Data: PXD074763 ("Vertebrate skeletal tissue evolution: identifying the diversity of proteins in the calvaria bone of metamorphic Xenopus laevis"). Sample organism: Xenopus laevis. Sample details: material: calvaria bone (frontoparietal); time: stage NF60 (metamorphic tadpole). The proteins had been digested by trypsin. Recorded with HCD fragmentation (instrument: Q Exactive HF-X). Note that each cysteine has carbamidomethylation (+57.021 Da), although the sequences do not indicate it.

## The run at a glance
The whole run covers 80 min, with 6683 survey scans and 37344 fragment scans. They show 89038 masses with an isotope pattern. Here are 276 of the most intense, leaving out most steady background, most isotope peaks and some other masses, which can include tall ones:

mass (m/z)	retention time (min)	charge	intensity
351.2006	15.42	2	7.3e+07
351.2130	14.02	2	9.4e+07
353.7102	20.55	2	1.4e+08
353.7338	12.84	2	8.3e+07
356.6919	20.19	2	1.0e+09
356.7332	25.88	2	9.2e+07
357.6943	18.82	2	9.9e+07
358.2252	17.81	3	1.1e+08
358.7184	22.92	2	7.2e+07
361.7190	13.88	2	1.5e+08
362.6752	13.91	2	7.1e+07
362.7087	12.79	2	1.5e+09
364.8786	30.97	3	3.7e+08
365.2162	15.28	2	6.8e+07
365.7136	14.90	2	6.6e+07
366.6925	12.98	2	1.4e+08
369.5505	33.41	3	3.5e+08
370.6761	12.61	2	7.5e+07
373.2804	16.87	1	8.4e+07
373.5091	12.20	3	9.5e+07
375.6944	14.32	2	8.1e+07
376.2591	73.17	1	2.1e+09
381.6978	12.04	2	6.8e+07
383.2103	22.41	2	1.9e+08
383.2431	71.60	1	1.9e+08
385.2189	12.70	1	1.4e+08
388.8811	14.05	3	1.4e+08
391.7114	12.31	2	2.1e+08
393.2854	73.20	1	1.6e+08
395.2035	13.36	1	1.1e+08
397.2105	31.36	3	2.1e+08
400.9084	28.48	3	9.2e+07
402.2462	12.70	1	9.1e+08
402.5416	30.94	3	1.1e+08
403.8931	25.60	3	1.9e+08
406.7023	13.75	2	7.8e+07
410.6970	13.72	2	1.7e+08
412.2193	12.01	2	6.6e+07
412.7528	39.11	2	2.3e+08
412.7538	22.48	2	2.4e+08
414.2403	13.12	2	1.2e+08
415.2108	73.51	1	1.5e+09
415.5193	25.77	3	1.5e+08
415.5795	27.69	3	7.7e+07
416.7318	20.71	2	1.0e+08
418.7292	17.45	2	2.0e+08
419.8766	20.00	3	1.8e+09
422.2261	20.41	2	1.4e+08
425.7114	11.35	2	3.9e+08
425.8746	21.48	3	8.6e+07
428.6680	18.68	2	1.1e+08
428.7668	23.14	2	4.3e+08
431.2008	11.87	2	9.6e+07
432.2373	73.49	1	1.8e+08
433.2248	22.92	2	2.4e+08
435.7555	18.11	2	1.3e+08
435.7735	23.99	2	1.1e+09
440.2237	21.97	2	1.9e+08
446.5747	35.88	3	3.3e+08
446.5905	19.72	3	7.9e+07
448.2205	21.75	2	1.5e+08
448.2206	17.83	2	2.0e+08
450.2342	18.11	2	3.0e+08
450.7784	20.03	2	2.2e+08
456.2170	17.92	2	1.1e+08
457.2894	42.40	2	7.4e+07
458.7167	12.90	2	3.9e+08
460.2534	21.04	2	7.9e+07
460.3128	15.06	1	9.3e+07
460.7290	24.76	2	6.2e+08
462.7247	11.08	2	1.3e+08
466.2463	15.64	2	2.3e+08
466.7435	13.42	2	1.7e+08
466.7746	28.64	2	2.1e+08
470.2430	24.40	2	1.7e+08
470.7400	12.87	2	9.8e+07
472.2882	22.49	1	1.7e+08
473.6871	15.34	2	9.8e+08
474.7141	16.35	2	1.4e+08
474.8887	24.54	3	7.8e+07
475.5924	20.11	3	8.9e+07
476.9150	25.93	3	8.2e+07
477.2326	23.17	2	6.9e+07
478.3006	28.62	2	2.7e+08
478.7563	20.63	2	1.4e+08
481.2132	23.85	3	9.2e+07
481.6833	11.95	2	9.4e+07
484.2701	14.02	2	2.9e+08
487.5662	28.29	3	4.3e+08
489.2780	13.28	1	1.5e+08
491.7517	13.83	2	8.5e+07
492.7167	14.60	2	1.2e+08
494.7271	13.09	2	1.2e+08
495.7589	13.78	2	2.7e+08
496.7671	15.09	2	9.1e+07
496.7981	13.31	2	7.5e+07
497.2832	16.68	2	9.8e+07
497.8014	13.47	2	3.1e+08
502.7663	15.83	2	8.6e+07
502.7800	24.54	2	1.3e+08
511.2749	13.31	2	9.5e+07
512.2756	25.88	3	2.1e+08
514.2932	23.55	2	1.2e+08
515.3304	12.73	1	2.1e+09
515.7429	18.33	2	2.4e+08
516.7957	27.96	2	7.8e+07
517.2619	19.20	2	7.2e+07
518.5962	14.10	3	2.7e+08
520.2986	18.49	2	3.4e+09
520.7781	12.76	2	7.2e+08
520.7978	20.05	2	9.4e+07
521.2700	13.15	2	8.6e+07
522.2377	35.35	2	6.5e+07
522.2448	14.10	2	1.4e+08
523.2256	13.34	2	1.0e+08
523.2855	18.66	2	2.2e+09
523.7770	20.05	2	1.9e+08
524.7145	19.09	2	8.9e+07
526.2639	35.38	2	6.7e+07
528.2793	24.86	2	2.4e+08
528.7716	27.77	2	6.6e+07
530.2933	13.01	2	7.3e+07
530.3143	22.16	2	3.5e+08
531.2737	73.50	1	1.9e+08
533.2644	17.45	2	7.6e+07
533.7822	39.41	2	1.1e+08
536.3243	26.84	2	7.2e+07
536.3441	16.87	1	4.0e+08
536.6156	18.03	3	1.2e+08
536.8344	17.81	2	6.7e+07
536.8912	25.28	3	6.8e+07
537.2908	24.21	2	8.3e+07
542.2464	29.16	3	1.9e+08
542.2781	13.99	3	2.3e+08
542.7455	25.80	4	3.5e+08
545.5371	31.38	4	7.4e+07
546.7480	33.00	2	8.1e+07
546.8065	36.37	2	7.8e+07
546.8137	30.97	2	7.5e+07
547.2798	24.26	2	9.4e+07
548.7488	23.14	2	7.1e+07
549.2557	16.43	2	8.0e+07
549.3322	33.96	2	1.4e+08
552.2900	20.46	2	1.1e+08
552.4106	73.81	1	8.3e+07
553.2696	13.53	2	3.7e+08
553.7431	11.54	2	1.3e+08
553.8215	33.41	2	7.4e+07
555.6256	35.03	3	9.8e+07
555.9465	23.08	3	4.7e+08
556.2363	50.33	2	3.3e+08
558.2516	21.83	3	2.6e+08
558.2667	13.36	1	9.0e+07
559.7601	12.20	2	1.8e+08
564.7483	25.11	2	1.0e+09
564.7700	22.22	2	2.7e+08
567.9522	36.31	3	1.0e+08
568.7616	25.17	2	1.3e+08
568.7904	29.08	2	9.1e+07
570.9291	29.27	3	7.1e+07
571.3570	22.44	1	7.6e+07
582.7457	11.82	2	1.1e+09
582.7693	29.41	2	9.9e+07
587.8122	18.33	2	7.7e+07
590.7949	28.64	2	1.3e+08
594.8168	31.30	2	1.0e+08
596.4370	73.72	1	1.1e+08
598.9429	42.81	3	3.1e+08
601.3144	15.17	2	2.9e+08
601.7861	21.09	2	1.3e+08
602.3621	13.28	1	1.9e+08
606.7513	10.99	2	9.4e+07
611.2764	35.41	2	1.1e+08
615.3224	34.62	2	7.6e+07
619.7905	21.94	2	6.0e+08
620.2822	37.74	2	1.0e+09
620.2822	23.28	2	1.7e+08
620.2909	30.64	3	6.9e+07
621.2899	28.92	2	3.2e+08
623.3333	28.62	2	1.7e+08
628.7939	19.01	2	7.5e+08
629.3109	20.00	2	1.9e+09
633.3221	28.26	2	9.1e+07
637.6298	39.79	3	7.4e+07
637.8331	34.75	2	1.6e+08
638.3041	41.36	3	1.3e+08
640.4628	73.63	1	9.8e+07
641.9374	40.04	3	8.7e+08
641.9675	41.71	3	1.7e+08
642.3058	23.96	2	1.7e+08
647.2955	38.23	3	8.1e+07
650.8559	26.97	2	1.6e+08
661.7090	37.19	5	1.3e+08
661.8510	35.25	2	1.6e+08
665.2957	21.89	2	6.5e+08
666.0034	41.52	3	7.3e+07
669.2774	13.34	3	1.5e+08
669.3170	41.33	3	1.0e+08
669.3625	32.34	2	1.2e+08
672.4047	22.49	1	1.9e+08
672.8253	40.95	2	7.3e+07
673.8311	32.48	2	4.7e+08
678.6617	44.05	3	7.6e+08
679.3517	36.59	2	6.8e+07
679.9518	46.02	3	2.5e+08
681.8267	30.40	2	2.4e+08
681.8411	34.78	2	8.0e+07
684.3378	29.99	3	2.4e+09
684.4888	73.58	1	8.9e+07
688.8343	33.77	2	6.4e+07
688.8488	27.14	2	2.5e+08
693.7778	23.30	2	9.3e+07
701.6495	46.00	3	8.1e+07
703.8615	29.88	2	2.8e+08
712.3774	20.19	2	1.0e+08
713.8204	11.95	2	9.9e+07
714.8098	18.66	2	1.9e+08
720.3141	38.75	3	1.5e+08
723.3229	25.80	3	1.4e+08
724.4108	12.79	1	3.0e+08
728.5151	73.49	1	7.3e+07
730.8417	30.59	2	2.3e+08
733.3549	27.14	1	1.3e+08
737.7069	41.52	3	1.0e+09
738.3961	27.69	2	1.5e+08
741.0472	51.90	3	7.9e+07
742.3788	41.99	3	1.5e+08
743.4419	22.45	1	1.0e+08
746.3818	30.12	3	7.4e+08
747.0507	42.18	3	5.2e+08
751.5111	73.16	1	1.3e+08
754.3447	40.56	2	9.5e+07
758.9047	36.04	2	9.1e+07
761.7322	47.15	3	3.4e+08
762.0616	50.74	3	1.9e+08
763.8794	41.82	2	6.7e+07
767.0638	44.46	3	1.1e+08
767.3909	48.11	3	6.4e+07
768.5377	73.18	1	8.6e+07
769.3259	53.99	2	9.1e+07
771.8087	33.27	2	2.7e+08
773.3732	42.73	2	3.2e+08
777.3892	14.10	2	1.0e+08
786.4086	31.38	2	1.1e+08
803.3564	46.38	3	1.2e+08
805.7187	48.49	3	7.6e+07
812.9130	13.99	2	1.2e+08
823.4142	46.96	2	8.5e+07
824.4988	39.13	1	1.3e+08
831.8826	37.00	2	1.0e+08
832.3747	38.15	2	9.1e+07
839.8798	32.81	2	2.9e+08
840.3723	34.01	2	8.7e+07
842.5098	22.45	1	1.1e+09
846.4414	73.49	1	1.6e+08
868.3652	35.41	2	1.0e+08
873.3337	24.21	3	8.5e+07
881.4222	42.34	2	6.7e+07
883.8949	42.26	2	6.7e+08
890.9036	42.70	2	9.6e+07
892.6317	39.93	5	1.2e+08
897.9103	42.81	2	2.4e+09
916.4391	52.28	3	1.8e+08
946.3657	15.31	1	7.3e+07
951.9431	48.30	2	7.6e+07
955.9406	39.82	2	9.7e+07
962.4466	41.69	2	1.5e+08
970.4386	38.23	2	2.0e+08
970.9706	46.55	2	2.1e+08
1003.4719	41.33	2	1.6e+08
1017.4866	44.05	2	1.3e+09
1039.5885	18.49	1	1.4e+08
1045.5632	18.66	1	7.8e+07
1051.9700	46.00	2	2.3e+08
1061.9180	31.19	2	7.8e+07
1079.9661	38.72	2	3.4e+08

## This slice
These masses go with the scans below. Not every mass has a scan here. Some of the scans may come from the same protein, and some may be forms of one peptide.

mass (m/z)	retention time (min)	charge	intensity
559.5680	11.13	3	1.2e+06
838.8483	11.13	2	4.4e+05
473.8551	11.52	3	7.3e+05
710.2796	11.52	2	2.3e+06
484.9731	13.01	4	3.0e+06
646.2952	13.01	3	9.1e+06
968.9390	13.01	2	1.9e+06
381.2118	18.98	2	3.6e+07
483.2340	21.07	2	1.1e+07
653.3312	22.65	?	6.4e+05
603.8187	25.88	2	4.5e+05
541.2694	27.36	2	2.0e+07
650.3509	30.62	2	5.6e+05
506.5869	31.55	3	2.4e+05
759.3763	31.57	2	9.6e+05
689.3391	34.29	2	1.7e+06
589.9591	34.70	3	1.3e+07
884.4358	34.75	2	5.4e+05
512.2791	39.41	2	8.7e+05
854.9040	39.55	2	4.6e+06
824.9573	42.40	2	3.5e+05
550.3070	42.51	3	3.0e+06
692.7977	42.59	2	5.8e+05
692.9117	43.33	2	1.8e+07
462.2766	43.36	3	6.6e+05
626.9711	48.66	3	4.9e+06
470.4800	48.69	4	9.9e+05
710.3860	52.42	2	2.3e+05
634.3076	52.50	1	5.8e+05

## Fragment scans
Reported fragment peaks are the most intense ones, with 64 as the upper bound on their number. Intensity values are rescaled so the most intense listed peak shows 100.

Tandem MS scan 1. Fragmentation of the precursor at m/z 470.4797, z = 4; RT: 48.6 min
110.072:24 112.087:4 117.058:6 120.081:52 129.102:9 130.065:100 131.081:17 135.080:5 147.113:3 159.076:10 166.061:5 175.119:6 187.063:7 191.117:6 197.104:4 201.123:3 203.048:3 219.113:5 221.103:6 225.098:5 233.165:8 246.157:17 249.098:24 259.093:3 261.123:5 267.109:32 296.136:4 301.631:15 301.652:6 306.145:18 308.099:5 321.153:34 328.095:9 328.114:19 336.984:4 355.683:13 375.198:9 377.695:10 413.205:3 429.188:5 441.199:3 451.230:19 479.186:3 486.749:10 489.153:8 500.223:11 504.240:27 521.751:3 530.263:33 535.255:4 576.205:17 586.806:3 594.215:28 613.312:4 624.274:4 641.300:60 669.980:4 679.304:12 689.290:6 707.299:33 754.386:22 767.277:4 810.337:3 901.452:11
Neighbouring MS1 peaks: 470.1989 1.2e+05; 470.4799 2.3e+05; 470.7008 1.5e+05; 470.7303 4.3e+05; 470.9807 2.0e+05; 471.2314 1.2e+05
Labelled peaks: immonium H = 110.072, immonium R-NH3 = 112.087, immonium F = 120.081, internal-SA-CO = 131.081, internal-SA = 159.076, y1 = 175.119, internal-AF-CO = 191.117, internal-LS = 201.123, internal-AF = 219.113, y2 = 246.157, b2-H2O = 249.098, internal-EE = 259.093, b2 = 267.109, internal-SAF = 306.145, y5++ = 321.153, internal-PDD = 328.114, y3 = 375.198, y6++ = 377.695, internal-PDDL = 441.199, y7++ = 451.230, b4 = 479.186, y8++ = 486.749, y4 = 504.240, y9-NH3++ = 521.751, y9++ = 530.263, b5-H2O = 576.205, y10++ = 586.806, b5 = 594.215, y5-NH3 = 624.274, y5 = 641.300, a6 = 679.304, b6-H2O = 689.290, b6 = 707.299, y6 = 754.386, y7 = 901.452
Hits:
1. EHPDDLLSAFIHEEAR	0.99

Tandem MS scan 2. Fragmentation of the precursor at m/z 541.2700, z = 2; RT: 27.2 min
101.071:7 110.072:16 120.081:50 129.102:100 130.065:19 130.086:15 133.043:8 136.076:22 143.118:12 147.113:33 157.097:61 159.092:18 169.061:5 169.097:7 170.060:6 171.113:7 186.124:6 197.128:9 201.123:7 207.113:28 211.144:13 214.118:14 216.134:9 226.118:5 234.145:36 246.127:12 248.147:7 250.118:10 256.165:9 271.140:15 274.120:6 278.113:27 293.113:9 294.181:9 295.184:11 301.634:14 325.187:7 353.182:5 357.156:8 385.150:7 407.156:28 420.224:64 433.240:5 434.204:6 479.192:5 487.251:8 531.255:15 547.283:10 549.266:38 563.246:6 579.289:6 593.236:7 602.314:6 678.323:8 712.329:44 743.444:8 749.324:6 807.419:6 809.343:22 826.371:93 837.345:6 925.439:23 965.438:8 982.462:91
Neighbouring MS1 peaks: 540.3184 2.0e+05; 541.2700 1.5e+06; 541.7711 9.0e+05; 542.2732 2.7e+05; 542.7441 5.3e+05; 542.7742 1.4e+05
Labelled peaks: a2 = 129.102, y1-NH3 = 130.086, immonium Y = 136.076, y1 = 147.113, b2 = 157.097, immonium W = 159.092, internal-VN-CO = 186.124, internal-VN = 214.118, y2-H2O = 216.134, y2 = 234.145, internal-NY-CO = 250.118, b3 = 256.165, internal-GVN = 271.140, internal-WS = 274.120, internal-NY = 278.113, internal-YE = 293.113, b4-NH3 = 353.182, internal-NYE = 407.156, y3 = 420.224, internal-GVNY = 434.204, internal-YEW = 479.192, y4-H2O = 531.255, y4 = 549.266, internal-NYEW = 593.236, y5 = 712.329, y6-NH3 = 809.343, y6 = 826.371, y7 = 925.439, y8-NH3 = 965.438, y8 = 982.462
Hits:
1. VGVNYEWSK	0.99

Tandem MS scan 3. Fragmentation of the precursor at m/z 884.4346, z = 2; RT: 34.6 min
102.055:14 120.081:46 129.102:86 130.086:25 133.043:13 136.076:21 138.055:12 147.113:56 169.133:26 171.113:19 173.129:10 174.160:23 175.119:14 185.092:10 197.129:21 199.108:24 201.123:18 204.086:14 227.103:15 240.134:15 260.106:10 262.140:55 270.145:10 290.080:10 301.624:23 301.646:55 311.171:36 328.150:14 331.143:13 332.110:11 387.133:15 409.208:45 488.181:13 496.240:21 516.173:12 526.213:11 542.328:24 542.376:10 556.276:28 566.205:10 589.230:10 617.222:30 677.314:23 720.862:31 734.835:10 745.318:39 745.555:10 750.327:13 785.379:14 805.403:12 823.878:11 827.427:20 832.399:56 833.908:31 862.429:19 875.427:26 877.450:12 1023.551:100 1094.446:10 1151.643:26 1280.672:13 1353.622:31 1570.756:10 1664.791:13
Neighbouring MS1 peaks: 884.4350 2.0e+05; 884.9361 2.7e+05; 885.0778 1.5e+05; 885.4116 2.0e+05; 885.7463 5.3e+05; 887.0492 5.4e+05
Labelled peaks: immonium E = 102.055, immonium F = 120.081, y1-H2O = 129.102, y1-NH3 = 130.086, immonium C(cam) = 133.043, y1 = 147.113, internal-PV-CO = 169.133, a2 = 171.113, internal-PV = 197.129, b2 = 199.108, internal-PE = 227.103, y2 = 262.140, internal-EC = 290.080, b3 = 328.150, internal-PEC = 387.133, y3 = 409.208, b4 = 488.181, internal-PECE = 516.173, y4 = 556.276, a5 = 589.230, b5 = 617.222, y12++ = 720.862, b6 = 745.318, y13++ = 785.379, y7 = 827.427, y14++ = 833.908, parent-H2O++ = 875.427, y9 = 1023.551, y10 = 1151.643
Hits:
1. TPECEKPVGTLFFDK	0.99

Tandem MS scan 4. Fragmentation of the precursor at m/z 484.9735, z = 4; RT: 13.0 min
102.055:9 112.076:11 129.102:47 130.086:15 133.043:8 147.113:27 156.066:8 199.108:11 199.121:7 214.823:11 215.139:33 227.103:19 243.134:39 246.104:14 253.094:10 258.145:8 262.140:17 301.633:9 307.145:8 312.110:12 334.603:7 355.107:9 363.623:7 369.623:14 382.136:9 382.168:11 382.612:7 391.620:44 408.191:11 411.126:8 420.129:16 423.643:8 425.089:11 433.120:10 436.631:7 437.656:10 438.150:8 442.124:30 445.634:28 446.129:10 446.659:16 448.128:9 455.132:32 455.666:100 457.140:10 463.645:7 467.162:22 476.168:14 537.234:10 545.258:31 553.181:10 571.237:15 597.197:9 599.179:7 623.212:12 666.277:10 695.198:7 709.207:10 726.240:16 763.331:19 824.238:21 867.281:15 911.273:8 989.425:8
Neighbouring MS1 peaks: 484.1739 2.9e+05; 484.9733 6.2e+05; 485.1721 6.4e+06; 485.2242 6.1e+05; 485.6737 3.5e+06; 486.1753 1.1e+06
Labelled peaks: immonium E = 102.055, y1-H2O = 129.102, y1-NH3 = 130.086, immonium C(cam) = 133.043, y1 = 147.113, b2 = 253.094, y2 = 307.145, b3 = 382.136, y6++ = 382.168, y3 = 408.191, y4 = 537.234, y5 = 666.277, y6 = 763.331, y8 = 989.425
Hits:
1. DHEHTSIKPEPEETCK	0.90

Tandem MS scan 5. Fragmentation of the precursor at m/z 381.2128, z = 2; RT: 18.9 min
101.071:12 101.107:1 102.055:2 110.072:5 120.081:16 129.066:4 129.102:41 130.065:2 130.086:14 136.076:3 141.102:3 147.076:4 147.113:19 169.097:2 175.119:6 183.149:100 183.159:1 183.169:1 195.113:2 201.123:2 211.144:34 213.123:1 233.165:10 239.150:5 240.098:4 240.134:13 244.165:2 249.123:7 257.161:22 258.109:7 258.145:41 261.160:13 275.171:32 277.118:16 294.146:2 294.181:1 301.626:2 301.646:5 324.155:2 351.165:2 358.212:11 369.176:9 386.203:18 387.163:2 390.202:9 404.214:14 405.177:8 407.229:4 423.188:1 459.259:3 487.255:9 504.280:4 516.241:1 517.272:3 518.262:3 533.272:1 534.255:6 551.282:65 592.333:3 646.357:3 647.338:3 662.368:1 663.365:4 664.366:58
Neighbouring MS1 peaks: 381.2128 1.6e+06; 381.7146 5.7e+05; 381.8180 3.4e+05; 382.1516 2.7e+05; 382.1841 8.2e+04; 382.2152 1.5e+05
Labelled peaks: immonium Q = 101.071, a1 = 101.107, immonium E = 102.055, y1-H2O = 129.102, y1-NH3 = 130.086, y1 = 147.113, b2-NH3 = 169.097, y2-H2O = 257.161, y2-NH3 = 258.145, y2 = 275.171, b4 = 358.212, y3-H2O = 386.203, y3 = 404.214, a5 = 459.259, b5 = 487.255
Hits:
1. KGTAEQK	0.30

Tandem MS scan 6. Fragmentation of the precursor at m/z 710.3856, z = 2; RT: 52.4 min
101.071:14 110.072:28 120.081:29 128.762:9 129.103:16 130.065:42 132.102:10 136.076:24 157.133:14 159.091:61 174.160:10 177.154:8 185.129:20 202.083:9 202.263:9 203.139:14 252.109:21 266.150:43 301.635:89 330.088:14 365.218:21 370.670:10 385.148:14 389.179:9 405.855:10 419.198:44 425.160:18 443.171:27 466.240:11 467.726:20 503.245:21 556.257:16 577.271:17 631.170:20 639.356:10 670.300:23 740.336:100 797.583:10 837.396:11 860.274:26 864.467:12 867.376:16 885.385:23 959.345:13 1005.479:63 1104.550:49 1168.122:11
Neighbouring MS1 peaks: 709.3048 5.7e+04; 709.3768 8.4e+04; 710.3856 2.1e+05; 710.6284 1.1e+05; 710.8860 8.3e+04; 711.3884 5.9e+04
Labelled peaks: immonium H = 110.072, y1 = 132.102, immonium Y = 136.076, y2-H2O = 185.129, y2 = 203.139, b2 = 252.109, internal-PPA = 266.150, internal-PPAV = 365.218, b6++ = 370.670, b7++ = 419.198, b8++ = 467.726, b9++ = 503.245, b5 = 577.271, b6 = 740.336, b7 = 837.396, b9 = 1005.479, b10 = 1104.550
Hits:
1. NHPDLYPPAVLAL	0.99

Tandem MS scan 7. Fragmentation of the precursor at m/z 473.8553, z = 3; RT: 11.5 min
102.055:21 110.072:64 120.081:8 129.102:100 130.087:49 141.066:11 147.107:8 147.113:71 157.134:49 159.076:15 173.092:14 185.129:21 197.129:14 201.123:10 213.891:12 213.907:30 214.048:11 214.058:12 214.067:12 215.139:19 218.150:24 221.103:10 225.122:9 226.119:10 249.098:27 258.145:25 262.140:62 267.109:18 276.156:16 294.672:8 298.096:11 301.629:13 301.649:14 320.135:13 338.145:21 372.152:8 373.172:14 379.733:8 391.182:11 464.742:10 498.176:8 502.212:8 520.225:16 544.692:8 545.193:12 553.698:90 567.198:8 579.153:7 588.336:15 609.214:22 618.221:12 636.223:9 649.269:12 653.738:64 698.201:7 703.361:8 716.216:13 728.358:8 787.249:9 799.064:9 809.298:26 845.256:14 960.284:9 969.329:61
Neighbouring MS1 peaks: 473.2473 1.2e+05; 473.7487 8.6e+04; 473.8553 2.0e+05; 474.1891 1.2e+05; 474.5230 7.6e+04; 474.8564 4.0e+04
Labelled peaks: immonium E = 102.055, immonium H = 110.072, y1-H2O = 129.102, y1-NH3 = 130.087, y1 = 147.113, a2 = 157.134, b2 = 185.129, b4++ = 226.119, internal-EH-H2O = 249.098, y2 = 262.140, internal-EH = 267.109, internal-HC = 298.096, internal-AEH-H2O = 320.135, internal-AEH = 338.145, y3-H2O = 373.172, y3 = 391.182, internal-AEHC = 498.176, y4-H2O = 502.212, y4 = 520.225, y8-H2O++ = 544.692, y8++ = 553.698, internal-CCEE = 579.153, y9-H2O++ = 609.214, y9++ = 618.221, y5 = 649.269, y10++ = 653.738, y6 = 809.298, y7 = 969.329
Hits:
1. LAEHCCEEEDK	0.99

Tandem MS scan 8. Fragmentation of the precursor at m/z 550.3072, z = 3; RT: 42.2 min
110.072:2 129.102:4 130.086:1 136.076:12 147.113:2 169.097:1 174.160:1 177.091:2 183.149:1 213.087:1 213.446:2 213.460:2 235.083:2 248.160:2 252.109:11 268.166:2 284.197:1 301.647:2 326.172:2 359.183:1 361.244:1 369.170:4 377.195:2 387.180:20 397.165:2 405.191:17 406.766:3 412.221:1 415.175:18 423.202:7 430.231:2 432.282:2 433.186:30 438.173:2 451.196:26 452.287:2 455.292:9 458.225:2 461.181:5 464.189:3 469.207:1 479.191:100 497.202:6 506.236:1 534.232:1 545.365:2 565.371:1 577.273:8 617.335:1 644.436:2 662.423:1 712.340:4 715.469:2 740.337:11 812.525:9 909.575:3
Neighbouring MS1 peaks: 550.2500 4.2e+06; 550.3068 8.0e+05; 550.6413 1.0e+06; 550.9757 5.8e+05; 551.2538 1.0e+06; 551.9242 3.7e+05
Compared with scan 6, the neutral mass is about 229.14 Da heavier. Shared peaks include scan 6's b2, b5 and b6. Moved by the same mass: that scan's y1 to 361.244 (y3 here), y2 to 432.282 (y4 here).
Labelled peaks: immonium H = 110.072, y1-H2O = 129.102, y1-NH3 = 130.086, immonium Y = 136.076, y1 = 147.113, b2-NH3 = 235.083, y2 = 248.160, b2 = 252.109, internal-PAV = 268.166, internal-AVL = 284.197, internal-PDL = 326.172, y3 = 361.244, y8++ = 406.766, y4 = 432.282, internal-PAVLA = 452.287, y9++ = 455.292, b4 = 464.189, y5 = 545.365, internal-PAVLAL = 565.371, b5 = 577.273, y6 = 644.436, a6 = 712.340, y7 = 715.469, b6 = 740.337, y8 = 812.525, y9 = 909.575
Hits:
1. NHPDLYPPAVLALTK	0.99

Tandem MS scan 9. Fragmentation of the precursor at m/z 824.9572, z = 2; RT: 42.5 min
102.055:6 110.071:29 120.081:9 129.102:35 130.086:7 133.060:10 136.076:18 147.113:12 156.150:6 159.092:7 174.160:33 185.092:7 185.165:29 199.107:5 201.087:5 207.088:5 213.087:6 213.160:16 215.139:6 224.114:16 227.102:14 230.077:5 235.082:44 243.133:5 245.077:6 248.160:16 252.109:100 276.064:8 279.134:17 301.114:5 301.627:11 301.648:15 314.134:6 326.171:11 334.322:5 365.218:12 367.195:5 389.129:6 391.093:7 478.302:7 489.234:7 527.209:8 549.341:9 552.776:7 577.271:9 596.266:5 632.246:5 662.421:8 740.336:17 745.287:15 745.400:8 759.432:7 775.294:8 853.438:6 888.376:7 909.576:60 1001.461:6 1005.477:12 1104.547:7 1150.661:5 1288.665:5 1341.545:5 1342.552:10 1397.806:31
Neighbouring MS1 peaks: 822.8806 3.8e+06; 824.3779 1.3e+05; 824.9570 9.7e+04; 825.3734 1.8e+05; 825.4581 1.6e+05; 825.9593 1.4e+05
The same neutral mass as scan 8, at another charge and at about the same time. The peaks in common include that scan's b2, b5, b6, y1, y2 and y9.
Labelled peaks: immonium H = 110.071, y1-H2O = 129.102, y1-NH3 = 130.086, immonium Y = 136.076, y1 = 147.113, internal-PD-CO = 185.092, internal-VL-CO = 185.165, internal-PD = 213.087, internal-VL = 213.160, internal-LT = 215.139, a2 = 224.114, b2-NH3 = 235.082, y2 = 248.160, b2 = 252.109, internal-PDL = 326.171, internal-PPAV = 365.218, internal-PPAVL = 478.302, internal-PDLY = 489.234, internal-PPAVLA = 549.341, b10++ = 552.776, b5 = 577.271, b6 = 740.336, y9 = 909.576, b9 = 1005.477, b10 = 1104.547, b12 = 1288.665, y13 = 1397.806
Hits:
1. NHPDLYPPAVLALTK	0.99

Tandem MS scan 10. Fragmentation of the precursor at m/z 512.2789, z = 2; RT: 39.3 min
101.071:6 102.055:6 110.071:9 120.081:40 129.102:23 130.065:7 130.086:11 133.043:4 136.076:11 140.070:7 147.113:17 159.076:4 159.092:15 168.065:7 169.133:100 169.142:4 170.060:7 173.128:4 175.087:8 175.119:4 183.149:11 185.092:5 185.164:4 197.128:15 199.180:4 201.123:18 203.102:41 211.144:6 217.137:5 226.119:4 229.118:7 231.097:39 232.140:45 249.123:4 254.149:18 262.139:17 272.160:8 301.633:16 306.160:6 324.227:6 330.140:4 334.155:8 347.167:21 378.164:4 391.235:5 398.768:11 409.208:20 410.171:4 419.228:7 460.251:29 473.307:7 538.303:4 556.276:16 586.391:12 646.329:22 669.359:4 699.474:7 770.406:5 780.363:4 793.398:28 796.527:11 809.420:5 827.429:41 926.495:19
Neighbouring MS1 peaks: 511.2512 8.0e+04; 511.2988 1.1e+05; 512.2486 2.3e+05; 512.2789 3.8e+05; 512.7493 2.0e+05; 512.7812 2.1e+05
Relative to scan 3, the neutral mass is about 744.31 Da lighter. Shared peaks include that scan's y1, y2, y3, y4 and y7.
Labelled peaks: immonium F = 120.081, y1-H2O = 129.102, y1-NH3 = 130.086, y1 = 147.113, a2 = 169.133, b2 = 197.128, b3 = 254.149, y2 = 262.139, internal-GTL = 272.160, y3 = 409.208, internal-FFD = 410.171, internal-GTLF = 419.228, y4 = 556.276, y5 = 669.359, y6 = 770.406, y7-H2O = 809.420, y7 = 827.429, y8 = 926.495
Hits:
1. PVGTLFFDK	0.99

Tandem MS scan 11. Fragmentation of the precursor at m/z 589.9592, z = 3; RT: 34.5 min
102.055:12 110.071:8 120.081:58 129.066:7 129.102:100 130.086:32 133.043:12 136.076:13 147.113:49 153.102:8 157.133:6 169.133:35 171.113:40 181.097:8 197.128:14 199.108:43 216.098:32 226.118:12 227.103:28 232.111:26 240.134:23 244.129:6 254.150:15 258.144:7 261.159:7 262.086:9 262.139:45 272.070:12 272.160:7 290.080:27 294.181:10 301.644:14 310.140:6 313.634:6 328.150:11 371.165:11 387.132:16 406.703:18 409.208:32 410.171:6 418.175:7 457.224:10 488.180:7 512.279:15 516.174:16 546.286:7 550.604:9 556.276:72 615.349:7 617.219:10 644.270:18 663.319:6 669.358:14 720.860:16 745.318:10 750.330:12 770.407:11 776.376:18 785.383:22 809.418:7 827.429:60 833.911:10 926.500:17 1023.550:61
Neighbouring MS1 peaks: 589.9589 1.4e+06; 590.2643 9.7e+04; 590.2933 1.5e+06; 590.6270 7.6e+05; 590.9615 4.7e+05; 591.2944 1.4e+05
The same neutral mass as scan 3, at another charge and at about the same time. Shared peaks include that scan's y2, y3, y4, y7, y9, y12++, y13++ and y14++.
Labelled peaks: immonium E = 102.055, immonium F = 120.081, y1-H2O = 129.102, y1-NH3 = 130.086, immonium C(cam) = 133.043, y1 = 147.113, internal-PV-CO = 169.133, a2 = 171.113, b2-H2O = 181.097, internal-PV = 197.128, b2 = 199.108, internal-PE = 227.103, internal-EK-H2O = 240.134, y2-H2O = 244.129, internal-PVG = 254.150, internal-EK = 258.144, internal-LF = 261.159, internal-EC-CO = 262.086, y2 = 262.139, internal-EC-H2O = 272.070, internal-GTL = 272.160, internal-EC = 290.080, b3-H2O = 310.140, b3 = 328.150, internal-PEC = 387.132, y3 = 409.208, internal-FFD = 410.171, internal-CEK = 418.175, b4 = 488.180, y9++ = 512.279, internal-PECE = 516.174, y4 = 556.276, internal-PVGTLF = 615.349, b5 = 617.219, internal-PECEK = 644.270, y5 = 669.358, y12++ = 720.860, b6 = 745.318, y6 = 770.407, y13-H2O++ = 776.376, y13++ = 785.383, y7-H2O = 809.418, y7 = 827.429, y14++ = 833.911, y8 = 926.500, y9 = 1023.550
Hits:
1. TPECEKPVGTLFFDK	0.99

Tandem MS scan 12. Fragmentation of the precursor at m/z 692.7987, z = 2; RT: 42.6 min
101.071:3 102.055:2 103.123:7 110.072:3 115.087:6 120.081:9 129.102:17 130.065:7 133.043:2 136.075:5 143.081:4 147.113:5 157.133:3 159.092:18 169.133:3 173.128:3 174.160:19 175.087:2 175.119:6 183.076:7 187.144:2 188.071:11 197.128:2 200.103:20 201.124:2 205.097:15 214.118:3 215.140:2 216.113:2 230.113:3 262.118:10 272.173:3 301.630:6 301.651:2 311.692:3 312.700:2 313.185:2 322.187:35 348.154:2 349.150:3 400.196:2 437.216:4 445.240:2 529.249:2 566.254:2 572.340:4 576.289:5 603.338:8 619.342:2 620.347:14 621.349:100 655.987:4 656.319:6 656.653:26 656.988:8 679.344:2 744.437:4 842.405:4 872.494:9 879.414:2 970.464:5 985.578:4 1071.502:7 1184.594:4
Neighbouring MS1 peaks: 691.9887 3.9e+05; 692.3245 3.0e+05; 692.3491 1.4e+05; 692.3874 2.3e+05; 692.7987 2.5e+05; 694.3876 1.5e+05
Labelled peaks: -
Hits: no confident match

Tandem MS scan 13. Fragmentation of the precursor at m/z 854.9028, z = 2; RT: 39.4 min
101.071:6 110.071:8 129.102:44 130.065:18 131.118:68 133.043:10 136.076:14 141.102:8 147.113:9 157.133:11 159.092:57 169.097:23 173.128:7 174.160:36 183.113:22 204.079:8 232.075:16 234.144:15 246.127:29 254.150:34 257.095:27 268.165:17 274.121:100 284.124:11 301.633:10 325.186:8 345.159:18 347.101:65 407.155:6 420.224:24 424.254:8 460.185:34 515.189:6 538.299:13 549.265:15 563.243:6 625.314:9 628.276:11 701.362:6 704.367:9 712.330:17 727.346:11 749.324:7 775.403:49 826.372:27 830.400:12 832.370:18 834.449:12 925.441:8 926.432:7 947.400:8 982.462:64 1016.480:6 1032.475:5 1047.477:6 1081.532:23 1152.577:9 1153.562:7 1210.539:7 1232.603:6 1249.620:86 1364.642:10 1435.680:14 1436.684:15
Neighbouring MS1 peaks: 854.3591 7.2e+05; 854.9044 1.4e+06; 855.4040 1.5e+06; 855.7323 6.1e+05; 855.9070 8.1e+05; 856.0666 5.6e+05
Against scan 2, this peptide measures about 627.27 Da heavier. Recurring here: scan 2's y1, y2, y3, y4, y5, y6, y7 and y8.
Labelled peaks: y1-H2O = 129.102, immonium C(cam) = 133.043, immonium Y = 136.076, internal-PA-CO = 141.102, y1 = 147.113, immonium W = 159.092, internal-PA = 169.097, internal-CA-CO = 204.079, internal-CA = 232.075, y2 = 234.144, a2 = 246.127, internal-PAV = 268.165, b2 = 274.121, internal-ADP = 284.124, internal-PAVG = 325.186, b3 = 345.159, internal-CAD = 347.101, internal-NYE = 407.155, y3 = 420.224, internal-PAVGV = 424.254, b4 = 460.185, internal-PAVGVN = 538.299, y4 = 549.265, y11++ = 625.314, b6 = 628.276, y5 = 712.330, b7 = 727.346, y6 = 826.372, y7 = 925.441, y8 = 982.462, y9 = 1081.532, y10 = 1152.577, y11-NH3 = 1232.603, y11 = 1249.620, y12 = 1364.642, y13 = 1435.680, y13 iso1 = 1436.684
Hits:
1. LCADPAVGVNYEWSK	0.99

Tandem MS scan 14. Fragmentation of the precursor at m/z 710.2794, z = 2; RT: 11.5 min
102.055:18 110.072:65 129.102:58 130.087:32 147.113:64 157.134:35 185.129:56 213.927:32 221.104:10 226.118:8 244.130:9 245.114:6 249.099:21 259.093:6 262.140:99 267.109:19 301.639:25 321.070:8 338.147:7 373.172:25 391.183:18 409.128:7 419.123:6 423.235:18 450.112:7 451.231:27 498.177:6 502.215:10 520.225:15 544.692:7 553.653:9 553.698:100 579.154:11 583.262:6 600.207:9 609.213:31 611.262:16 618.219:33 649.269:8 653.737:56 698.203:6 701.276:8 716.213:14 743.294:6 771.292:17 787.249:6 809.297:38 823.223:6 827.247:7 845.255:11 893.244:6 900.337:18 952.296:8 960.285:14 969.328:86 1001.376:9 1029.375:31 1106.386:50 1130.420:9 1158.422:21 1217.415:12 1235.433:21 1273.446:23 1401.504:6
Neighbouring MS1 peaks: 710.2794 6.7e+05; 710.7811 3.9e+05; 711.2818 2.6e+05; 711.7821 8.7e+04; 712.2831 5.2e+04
The same neutral mass as scan 7, in a different charge state and at about the same time. Shared peaks include scan 7's y3, y4, y5, y6, y7, y8++, y9++ and y10++.
Labelled peaks: immonium E = 102.055, immonium H = 110.072, y1-H2O = 129.102, y1-NH3 = 130.087, y1 = 147.113, a2 = 157.134, b2 = 185.129, y2-H2O = 244.130, y2-NH3 = 245.114, internal-EH-H2O = 249.099, internal-EE = 259.093, y2 = 262.140, internal-EH = 267.109, internal-CC = 321.070, internal-AEH = 338.147, y3-H2O = 373.172, y3 = 391.183, internal-CEE = 419.123, a4 = 423.235, internal-CCE = 450.112, b4 = 451.231, internal-AEHC = 498.177, y4-H2O = 502.215, y4 = 520.225, y8-H2O++ = 544.692, y8++ = 553.698, internal-CCEE = 579.154, a5 = 583.262, y9-H2O++ = 609.213, b5 = 611.262, y9++ = 618.219, y5 = 649.269, y10++ = 653.737, parent-H2O++ = 701.276, a6 = 743.294, b6 = 771.292, y6 = 809.297, b7 = 900.337, y7-NH3 = 952.296, y7 = 969.328, a8 = 1001.376, b8 = 1029.375, y8 = 1106.386, a9 = 1130.420, b9 = 1158.422, y9-H2O = 1217.415, y9 = 1235.433, b10 = 1273.446
Hits:
1. LAEHCCEEEDK	0.99

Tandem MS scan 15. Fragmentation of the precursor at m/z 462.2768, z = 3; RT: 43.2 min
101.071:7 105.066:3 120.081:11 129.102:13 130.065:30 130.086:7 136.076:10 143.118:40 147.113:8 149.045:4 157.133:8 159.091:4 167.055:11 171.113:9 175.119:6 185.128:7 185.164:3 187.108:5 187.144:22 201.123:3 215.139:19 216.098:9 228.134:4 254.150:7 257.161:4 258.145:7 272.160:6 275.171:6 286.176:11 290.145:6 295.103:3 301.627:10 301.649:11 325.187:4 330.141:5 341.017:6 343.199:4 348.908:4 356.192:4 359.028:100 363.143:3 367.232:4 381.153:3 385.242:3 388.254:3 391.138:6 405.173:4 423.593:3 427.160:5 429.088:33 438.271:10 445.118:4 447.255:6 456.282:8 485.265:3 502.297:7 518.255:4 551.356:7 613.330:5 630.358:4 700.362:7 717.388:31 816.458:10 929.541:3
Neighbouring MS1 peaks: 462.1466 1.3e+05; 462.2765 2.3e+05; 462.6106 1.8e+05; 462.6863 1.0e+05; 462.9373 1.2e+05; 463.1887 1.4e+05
Labelled peaks: immonium Q = 101.071, y1-H2O = 129.102, y1-NH3 = 130.086, a2 = 143.118, y1 = 147.113, b2 = 171.113, b3-H2O = 254.150, y2-H2O = 257.161, y2-NH3 = 258.145, b3 = 272.160, y2 = 275.171, internal-TLA = 286.176, internal-SQN = 330.141, internal-QNL = 356.192, b4-H2O = 367.232, b4 = 385.242, y3 = 388.254, b5-H2O = 438.271, b5 = 456.282, y4 = 502.297, b6-H2O = 551.356, y5-NH3 = 613.330, y5 = 630.358, y6-NH3 = 700.362, y6 = 717.388, y7 = 816.458, y8 = 929.541
Hits:
1. GLTLAIVSQNLQK	0.99

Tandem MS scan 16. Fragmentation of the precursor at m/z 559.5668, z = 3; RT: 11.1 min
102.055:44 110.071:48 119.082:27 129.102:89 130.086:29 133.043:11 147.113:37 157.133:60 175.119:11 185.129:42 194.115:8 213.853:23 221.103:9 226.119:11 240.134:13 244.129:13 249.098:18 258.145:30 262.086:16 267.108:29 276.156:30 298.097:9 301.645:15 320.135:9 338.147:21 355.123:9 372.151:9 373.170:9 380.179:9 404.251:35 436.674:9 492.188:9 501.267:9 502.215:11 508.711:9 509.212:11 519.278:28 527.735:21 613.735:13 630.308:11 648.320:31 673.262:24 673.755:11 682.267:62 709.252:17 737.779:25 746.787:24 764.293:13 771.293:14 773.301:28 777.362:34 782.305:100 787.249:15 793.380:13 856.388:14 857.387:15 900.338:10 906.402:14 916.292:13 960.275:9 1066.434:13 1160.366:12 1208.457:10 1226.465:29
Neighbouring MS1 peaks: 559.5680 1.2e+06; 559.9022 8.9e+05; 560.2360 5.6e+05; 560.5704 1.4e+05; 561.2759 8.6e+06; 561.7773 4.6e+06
Against scan 14, this peptide measures about 257.13 Da heavier. Shared peaks include that scan's b2, b6, b7 and y1. Moved by the same mass: that scan's y2 to 519.278 (y4 here), y3 to 648.320 (y5 here), y4 to 777.362 (y6 here), y5 to 906.402 (y7 here), y6 to 1066.434 (y8 here).
Labelled peaks: immonium E = 102.055, immonium H = 110.071, y1-H2O = 129.102, y1-NH3 = 130.086, immonium C(cam) = 133.043, y1 = 147.113, a2 = 157.133, b2 = 185.129, y3-NH3++ = 194.115, b4++ = 226.119, internal-DK = 244.129, internal-EH-H2O = 249.098, y2-H2O = 258.145, internal-EH = 267.108, y2 = 276.156, internal-HC = 298.097, internal-AEH-H2O = 320.135, internal-AEH = 338.147, internal-EDK = 373.170, y6-H2O++ = 380.179, y3 = 404.251, y4-H2O = 501.267, internal-EEDK = 502.215, y4 = 519.278, y9++ = 613.735, y5-H2O = 630.308, y5 = 648.320, y10-H2O++ = 673.262, y10-NH3++ = 673.755, y10++ = 682.267, y11-H2O++ = 737.779, y11++ = 746.787, b6 = 771.293, y12-H2O++ = 773.301, y6 = 777.362, y12++ = 782.305, b7 = 900.338, y7 = 906.402, y8 = 1066.434, y9-H2O = 1208.457, y9 = 1226.465
Hits:
1. LAEHCCEEEDKEK	0.99

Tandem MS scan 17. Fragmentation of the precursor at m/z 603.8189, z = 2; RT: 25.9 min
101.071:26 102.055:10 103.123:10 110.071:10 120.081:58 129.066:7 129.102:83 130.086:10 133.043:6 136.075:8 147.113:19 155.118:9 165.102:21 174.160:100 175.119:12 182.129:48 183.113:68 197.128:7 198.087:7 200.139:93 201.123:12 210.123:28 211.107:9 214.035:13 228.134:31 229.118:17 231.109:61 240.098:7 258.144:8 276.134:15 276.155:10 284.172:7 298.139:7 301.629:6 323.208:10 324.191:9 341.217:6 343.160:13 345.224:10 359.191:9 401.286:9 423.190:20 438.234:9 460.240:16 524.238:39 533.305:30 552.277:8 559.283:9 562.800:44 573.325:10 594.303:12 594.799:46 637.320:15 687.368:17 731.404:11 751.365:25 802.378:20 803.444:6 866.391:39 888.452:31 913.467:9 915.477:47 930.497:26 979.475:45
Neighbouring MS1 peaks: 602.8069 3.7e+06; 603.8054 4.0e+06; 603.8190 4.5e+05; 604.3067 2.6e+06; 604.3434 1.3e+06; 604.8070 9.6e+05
Labelled peaks: immonium Q = 101.071, immonium F = 120.081, y1 = 175.119, b2 = 276.134, y3 = 401.286, parent-NH3++ = 594.799, y6 = 731.404, y8-NH3 = 913.467, y8 = 930.497
Hits:
1. FQQASQDLLR at M+1	0.40

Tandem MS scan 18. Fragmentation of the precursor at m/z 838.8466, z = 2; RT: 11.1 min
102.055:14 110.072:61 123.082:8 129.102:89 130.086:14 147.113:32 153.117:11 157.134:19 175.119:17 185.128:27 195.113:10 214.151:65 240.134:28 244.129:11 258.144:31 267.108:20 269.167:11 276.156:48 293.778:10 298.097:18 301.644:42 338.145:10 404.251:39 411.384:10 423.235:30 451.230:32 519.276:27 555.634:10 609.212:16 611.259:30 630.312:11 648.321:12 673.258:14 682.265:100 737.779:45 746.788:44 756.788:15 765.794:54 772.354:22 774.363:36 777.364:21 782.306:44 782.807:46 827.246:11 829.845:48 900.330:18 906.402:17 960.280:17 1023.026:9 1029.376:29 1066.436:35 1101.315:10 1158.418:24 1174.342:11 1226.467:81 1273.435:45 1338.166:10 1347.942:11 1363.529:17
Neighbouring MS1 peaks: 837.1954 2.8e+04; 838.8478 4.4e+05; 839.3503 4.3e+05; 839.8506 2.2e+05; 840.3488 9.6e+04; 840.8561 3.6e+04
Same neutral mass as scan 16, in a different charge state and at about the same time. The peaks in common include that scan's y5, y6, y7, y8, y9, y10++, y11++ and y12++.
Labelled peaks: immonium E = 102.055, immonium H = 110.072, y1-H2O = 129.102, y1-NH3 = 130.086, y1 = 147.113, a2 = 157.134, b2 = 185.128, internal-DK = 244.129, y2-H2O = 258.144, internal-EH = 267.108, y2 = 276.156, internal-HC = 298.097, internal-AEH = 338.145, y3 = 404.251, a4 = 423.235, b4 = 451.230, y4 = 519.276, b5 = 611.259, y5-H2O = 630.312, y5 = 648.321, y10-H2O++ = 673.258, y10++ = 682.265, y11-H2O++ = 737.779, y11++ = 746.788, b12-H2O++ = 756.788, b12++ = 765.794, y6 = 777.364, y12++ = 782.306, y12++ iso1 = 782.807, parent-H2O++ = 829.845, b7 = 900.330, y7 = 906.402, b8 = 1029.376, y8 = 1066.436, b9 = 1158.418, y9 = 1226.467, b10 = 1273.435, y10 = 1363.529
Hits:
1. LAEHCCEEEDKEK	0.99

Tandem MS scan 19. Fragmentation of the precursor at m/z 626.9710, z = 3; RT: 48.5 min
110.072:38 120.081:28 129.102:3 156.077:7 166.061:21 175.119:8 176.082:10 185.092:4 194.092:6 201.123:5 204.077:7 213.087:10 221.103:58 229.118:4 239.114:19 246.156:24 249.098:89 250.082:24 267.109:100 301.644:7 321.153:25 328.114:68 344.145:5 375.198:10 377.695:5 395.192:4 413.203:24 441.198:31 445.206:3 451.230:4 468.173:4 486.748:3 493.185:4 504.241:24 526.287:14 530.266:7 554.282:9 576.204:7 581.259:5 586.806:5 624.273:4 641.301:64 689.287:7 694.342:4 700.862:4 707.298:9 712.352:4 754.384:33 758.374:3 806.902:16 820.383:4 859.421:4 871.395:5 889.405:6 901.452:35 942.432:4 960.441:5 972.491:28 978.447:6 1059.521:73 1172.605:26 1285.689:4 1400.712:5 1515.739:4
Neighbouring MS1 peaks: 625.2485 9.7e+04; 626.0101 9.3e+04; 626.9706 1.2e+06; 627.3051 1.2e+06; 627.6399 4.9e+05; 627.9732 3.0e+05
Same neutral mass as scan 1, in a different charge state and at about the same time. Recurring here: scan 1's y5++, y6, y6++, y7, y7++, y8++, y9++ and y10++.
Labelled peaks: immonium H = 110.072, immonium F = 120.081, y1 = 175.119, internal-PD-CO = 185.092, internal-LS = 201.123, internal-PD = 213.087, internal-DL = 229.118, a2 = 239.114, y2 = 246.156, b2-H2O = 249.098, b2 = 267.109, y5++ = 321.153, internal-PDD = 328.114, internal-DDL = 344.145, y3 = 375.198, y6++ = 377.695, internal-PDDL = 441.198, b8-H2O++ = 445.206, y7++ = 451.230, y8++ = 486.748, y4 = 504.241, y9++ = 530.266, internal-PDDLL = 554.282, b5-H2O = 576.204, y10++ = 586.806, y5-NH3 = 624.273, y5 = 641.301, b6-H2O = 689.287, y12++ = 700.862, b6 = 707.298, y6 = 754.384, y13++ = 758.374, y14++ = 806.902, b7 = 820.383, b8-H2O = 889.405, y7 = 901.452, b9-H2O = 960.441, y8 = 972.491, b9 = 978.447, y9 = 1059.521, y10 = 1172.605, y11 = 1285.689, y12 = 1400.712, y13 = 1515.739
Hits:
1. EHPDDLLSAFIHEEAR	0.99

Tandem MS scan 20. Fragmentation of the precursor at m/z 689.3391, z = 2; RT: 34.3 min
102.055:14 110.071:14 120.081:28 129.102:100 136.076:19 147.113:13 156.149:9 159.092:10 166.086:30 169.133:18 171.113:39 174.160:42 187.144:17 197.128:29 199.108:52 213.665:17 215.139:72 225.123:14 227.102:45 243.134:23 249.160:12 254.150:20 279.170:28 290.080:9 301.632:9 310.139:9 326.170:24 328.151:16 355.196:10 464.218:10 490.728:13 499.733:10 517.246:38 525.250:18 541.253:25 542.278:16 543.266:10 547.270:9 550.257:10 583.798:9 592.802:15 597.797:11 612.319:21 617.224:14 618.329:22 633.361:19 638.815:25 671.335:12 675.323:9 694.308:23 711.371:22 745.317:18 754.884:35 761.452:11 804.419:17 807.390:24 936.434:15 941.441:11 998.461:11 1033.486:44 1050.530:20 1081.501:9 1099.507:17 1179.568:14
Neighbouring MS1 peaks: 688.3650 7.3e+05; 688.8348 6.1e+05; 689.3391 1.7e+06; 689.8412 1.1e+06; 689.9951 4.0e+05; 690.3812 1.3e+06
Compared with scan 3, this peptide measures about 390.19 Da lighter. Recurring here: that scan's b2, b3, b5 and b6. Shifted by that mass, divided by the ion's charge: that scan's y4 to 166.086 (y1 here), y9 to 633.361 (y6 here), y10 to 761.452 (y7 here), y14++ to 638.815 (y11++ here).
Labelled peaks: immonium E = 102.055, immonium F = 120.081, y1 = 166.086, a2 = 171.113, b2 = 199.108, internal-PVG = 254.150, y2 = 279.170, b3-H2O = 310.139, b3 = 328.151, internal-EKP = 355.196, b9-H2O++ = 490.728, b9++ = 499.733, b10-H2O++ = 541.253, b10++ = 550.257, b11-H2O++ = 597.797, b5 = 617.224, y6 = 633.361, y11++ = 638.815, b6 = 745.317, y7 = 761.452, b8 = 941.441, b9 = 998.461, y9 = 1050.530, b10-H2O = 1081.501, b10 = 1099.507, y10 = 1179.568
Hits:
1. TPECEKPVGTLF	0.99

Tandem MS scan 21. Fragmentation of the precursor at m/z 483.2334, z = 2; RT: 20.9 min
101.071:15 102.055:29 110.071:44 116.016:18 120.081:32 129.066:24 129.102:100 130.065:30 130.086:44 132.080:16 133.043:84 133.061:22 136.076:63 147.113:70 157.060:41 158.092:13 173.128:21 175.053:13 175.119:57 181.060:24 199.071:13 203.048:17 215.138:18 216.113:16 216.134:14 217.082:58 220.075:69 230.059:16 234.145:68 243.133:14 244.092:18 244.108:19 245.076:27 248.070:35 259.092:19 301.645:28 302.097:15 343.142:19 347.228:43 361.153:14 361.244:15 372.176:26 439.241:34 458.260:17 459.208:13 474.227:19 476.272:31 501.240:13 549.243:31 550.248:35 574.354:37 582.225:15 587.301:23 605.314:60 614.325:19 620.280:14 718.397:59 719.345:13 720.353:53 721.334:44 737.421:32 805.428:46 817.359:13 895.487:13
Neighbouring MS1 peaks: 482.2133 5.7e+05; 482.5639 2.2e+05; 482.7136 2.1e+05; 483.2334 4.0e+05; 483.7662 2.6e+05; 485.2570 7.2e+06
Labelled peaks: immonium E = 102.055, y1-H2O = 129.102, y1-NH3 = 130.086, a1 = 133.043, y1 = 147.113, y2-H2O = 216.134, a2 = 220.075, b2-H2O = 230.059, y2 = 234.145, b2 = 248.070, b3-H2O = 343.142, y3 = 347.228, b3 = 361.153, internal-LEE = 372.176, y4-H2O = 458.260, internal-SLEE = 459.208, parent-H2O++ = 474.227, y4 = 476.272, y5-H2O = 587.301, y5 = 605.314, y6 = 718.397, y7 = 805.428
Hits:
1. CSLEELSK	0.99

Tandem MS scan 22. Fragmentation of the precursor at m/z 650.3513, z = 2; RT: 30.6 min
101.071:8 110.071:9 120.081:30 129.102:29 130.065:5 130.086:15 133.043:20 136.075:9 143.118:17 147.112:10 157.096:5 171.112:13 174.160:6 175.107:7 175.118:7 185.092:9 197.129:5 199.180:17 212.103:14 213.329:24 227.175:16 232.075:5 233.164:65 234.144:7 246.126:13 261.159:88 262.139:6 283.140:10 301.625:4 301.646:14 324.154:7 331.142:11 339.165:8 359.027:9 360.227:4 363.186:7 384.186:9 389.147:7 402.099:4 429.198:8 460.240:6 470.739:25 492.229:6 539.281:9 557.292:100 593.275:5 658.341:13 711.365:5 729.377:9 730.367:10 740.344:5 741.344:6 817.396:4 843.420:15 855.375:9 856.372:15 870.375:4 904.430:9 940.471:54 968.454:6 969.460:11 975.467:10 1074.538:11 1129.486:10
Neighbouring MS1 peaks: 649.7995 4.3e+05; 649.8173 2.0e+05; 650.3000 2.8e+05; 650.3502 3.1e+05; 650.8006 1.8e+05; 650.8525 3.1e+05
Labelled peaks: immonium F = 120.081, y1-H2O = 129.102, y1-NH3 = 130.086, y1 = 147.112, internal-VP = 197.129, internal-PN = 212.103, a2 = 233.164, y2 = 234.144, b2 = 261.159, internal-PNA = 283.140, internal-PPE = 324.154, b3 = 360.227, y3 = 363.186, internal-PNAT = 384.186, y4 = 460.240, y9++ = 470.739, y5-H2O = 539.281, y5 = 557.292, y6 = 658.341, y7-H2O = 711.365, y7 = 729.377, y8 = 843.420, y9 = 940.471
Hits:
1. FLVPNATPPESK	0.99

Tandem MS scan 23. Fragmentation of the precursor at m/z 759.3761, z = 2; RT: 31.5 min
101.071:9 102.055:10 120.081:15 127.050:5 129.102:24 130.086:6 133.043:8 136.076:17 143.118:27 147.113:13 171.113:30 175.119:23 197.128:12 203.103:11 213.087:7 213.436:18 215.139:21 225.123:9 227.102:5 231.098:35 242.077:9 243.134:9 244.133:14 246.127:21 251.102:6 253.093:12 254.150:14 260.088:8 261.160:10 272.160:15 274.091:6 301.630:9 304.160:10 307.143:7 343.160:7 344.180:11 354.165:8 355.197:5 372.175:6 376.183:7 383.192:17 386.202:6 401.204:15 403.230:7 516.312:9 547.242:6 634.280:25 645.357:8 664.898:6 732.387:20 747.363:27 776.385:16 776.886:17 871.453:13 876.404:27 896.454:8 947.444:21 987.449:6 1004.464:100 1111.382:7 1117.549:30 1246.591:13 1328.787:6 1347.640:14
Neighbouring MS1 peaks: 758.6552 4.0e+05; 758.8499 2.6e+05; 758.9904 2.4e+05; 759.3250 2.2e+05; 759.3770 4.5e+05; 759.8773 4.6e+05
Labelled peaks: immonium E = 102.055, a2 = 143.118, b2 = 171.113, y1 = 175.119, internal-TE-CO = 203.103, internal-TE-H2O = 213.087, internal-EL-CO = 215.139, internal-EL-H2O = 225.123, internal-TE = 231.098, internal-EL = 243.134, b3-H2O = 254.150, b3 = 272.160, y2 = 304.160, internal-TEL = 344.180, b4-H2O = 383.192, b4 = 401.204, y4 = 547.242, y5 = 634.280, y6 = 747.363, y7 = 876.404, y8 = 947.444, y9 = 1004.464, y10 = 1117.549, y11 = 1246.591, y12 = 1347.640
Hits:
1. AVTELGAELSNEER	0.99

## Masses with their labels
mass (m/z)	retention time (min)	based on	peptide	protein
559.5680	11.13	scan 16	LAEHCCEEEDKEK	alb-b
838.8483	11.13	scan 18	LAEHCCEEEDKEK	alb-b
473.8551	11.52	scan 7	LAEHCCEEEDK	alb-b
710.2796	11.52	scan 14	LAEHCCEEEDK	alb-b
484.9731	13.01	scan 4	DHEHTSIKPEPEETCK	alb-b
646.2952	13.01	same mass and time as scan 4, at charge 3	DHEHTSIKPEPEETCK	alb-b
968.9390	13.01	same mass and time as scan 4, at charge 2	DHEHTSIKPEPEETCK	alb-b
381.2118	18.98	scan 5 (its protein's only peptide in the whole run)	KGTAEQK (only a guess)	prkdc, if the peptide is right (rests on one peptide)
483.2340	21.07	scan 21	CSLEELSK	alb-b (or a close relative)
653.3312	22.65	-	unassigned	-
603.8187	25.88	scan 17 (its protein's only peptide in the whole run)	FQQASQDLLR at M+1 (only a guess)	Nucleoside diphosphate kinase A1 (P70010), if the peptide is right (rests on one peptide)
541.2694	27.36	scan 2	VGVNYEWSK	alb-b (or a close relative)
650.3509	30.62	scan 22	FLVPNATPPESK	ywhab-a (or a close relative)
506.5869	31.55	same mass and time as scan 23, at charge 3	AVTELGAELSNEER	ywhab-a (or a close relative)
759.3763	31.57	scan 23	AVTELGAELSNEER	ywhab-a (or a close relative)
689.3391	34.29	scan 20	TPECEKPVGTLF	alb-b
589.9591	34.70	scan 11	TPECEKPVGTLFFDK	alb-b
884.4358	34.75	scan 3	TPECEKPVGTLFFDK	alb-b
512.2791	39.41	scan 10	PVGTLFFDK	alb-b
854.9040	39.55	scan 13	LCADPAVGVNYEWSK	alb-b
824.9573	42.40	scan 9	NHPDLYPPAVLALTK	alb-b
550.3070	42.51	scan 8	NHPDLYPPAVLALTK	alb-b
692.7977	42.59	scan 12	unassigned	-
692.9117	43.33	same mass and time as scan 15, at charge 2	GLTLAIVSQNLQK	alb-b (or a close relative)
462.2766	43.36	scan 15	GLTLAIVSQNLQK	alb-b (or a close relative)
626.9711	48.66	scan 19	EHPDDLLSAFIHEEAR	alb-b (or a close relative)
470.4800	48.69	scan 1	EHPDDLLSAFIHEEAR	alb-b (or a close relative)
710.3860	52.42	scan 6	NHPDLYPPAVLAL	alb-b
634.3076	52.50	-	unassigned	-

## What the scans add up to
- Scans 1, 2, 3, 4, 6, 7, 8, 9, 10, 11, 13, 14, 15, 16, 18, 19, 20 and 21: 13 peptides of Albumin B (alb-b, P14872). These scans cover residues 48-68, 85-114, 133-148, 152-182 and 187-199 of its 607 residues. 4 of the peptides could also come from a close relative.
- Scans 22 and 23: 2 peptides of 14-3-3 protein beta/alpha-A (ywhab-a, Q5XHK2). These scans cover residues 28-41 and 104-115 of its 244 residues. Each could also come from a close relative.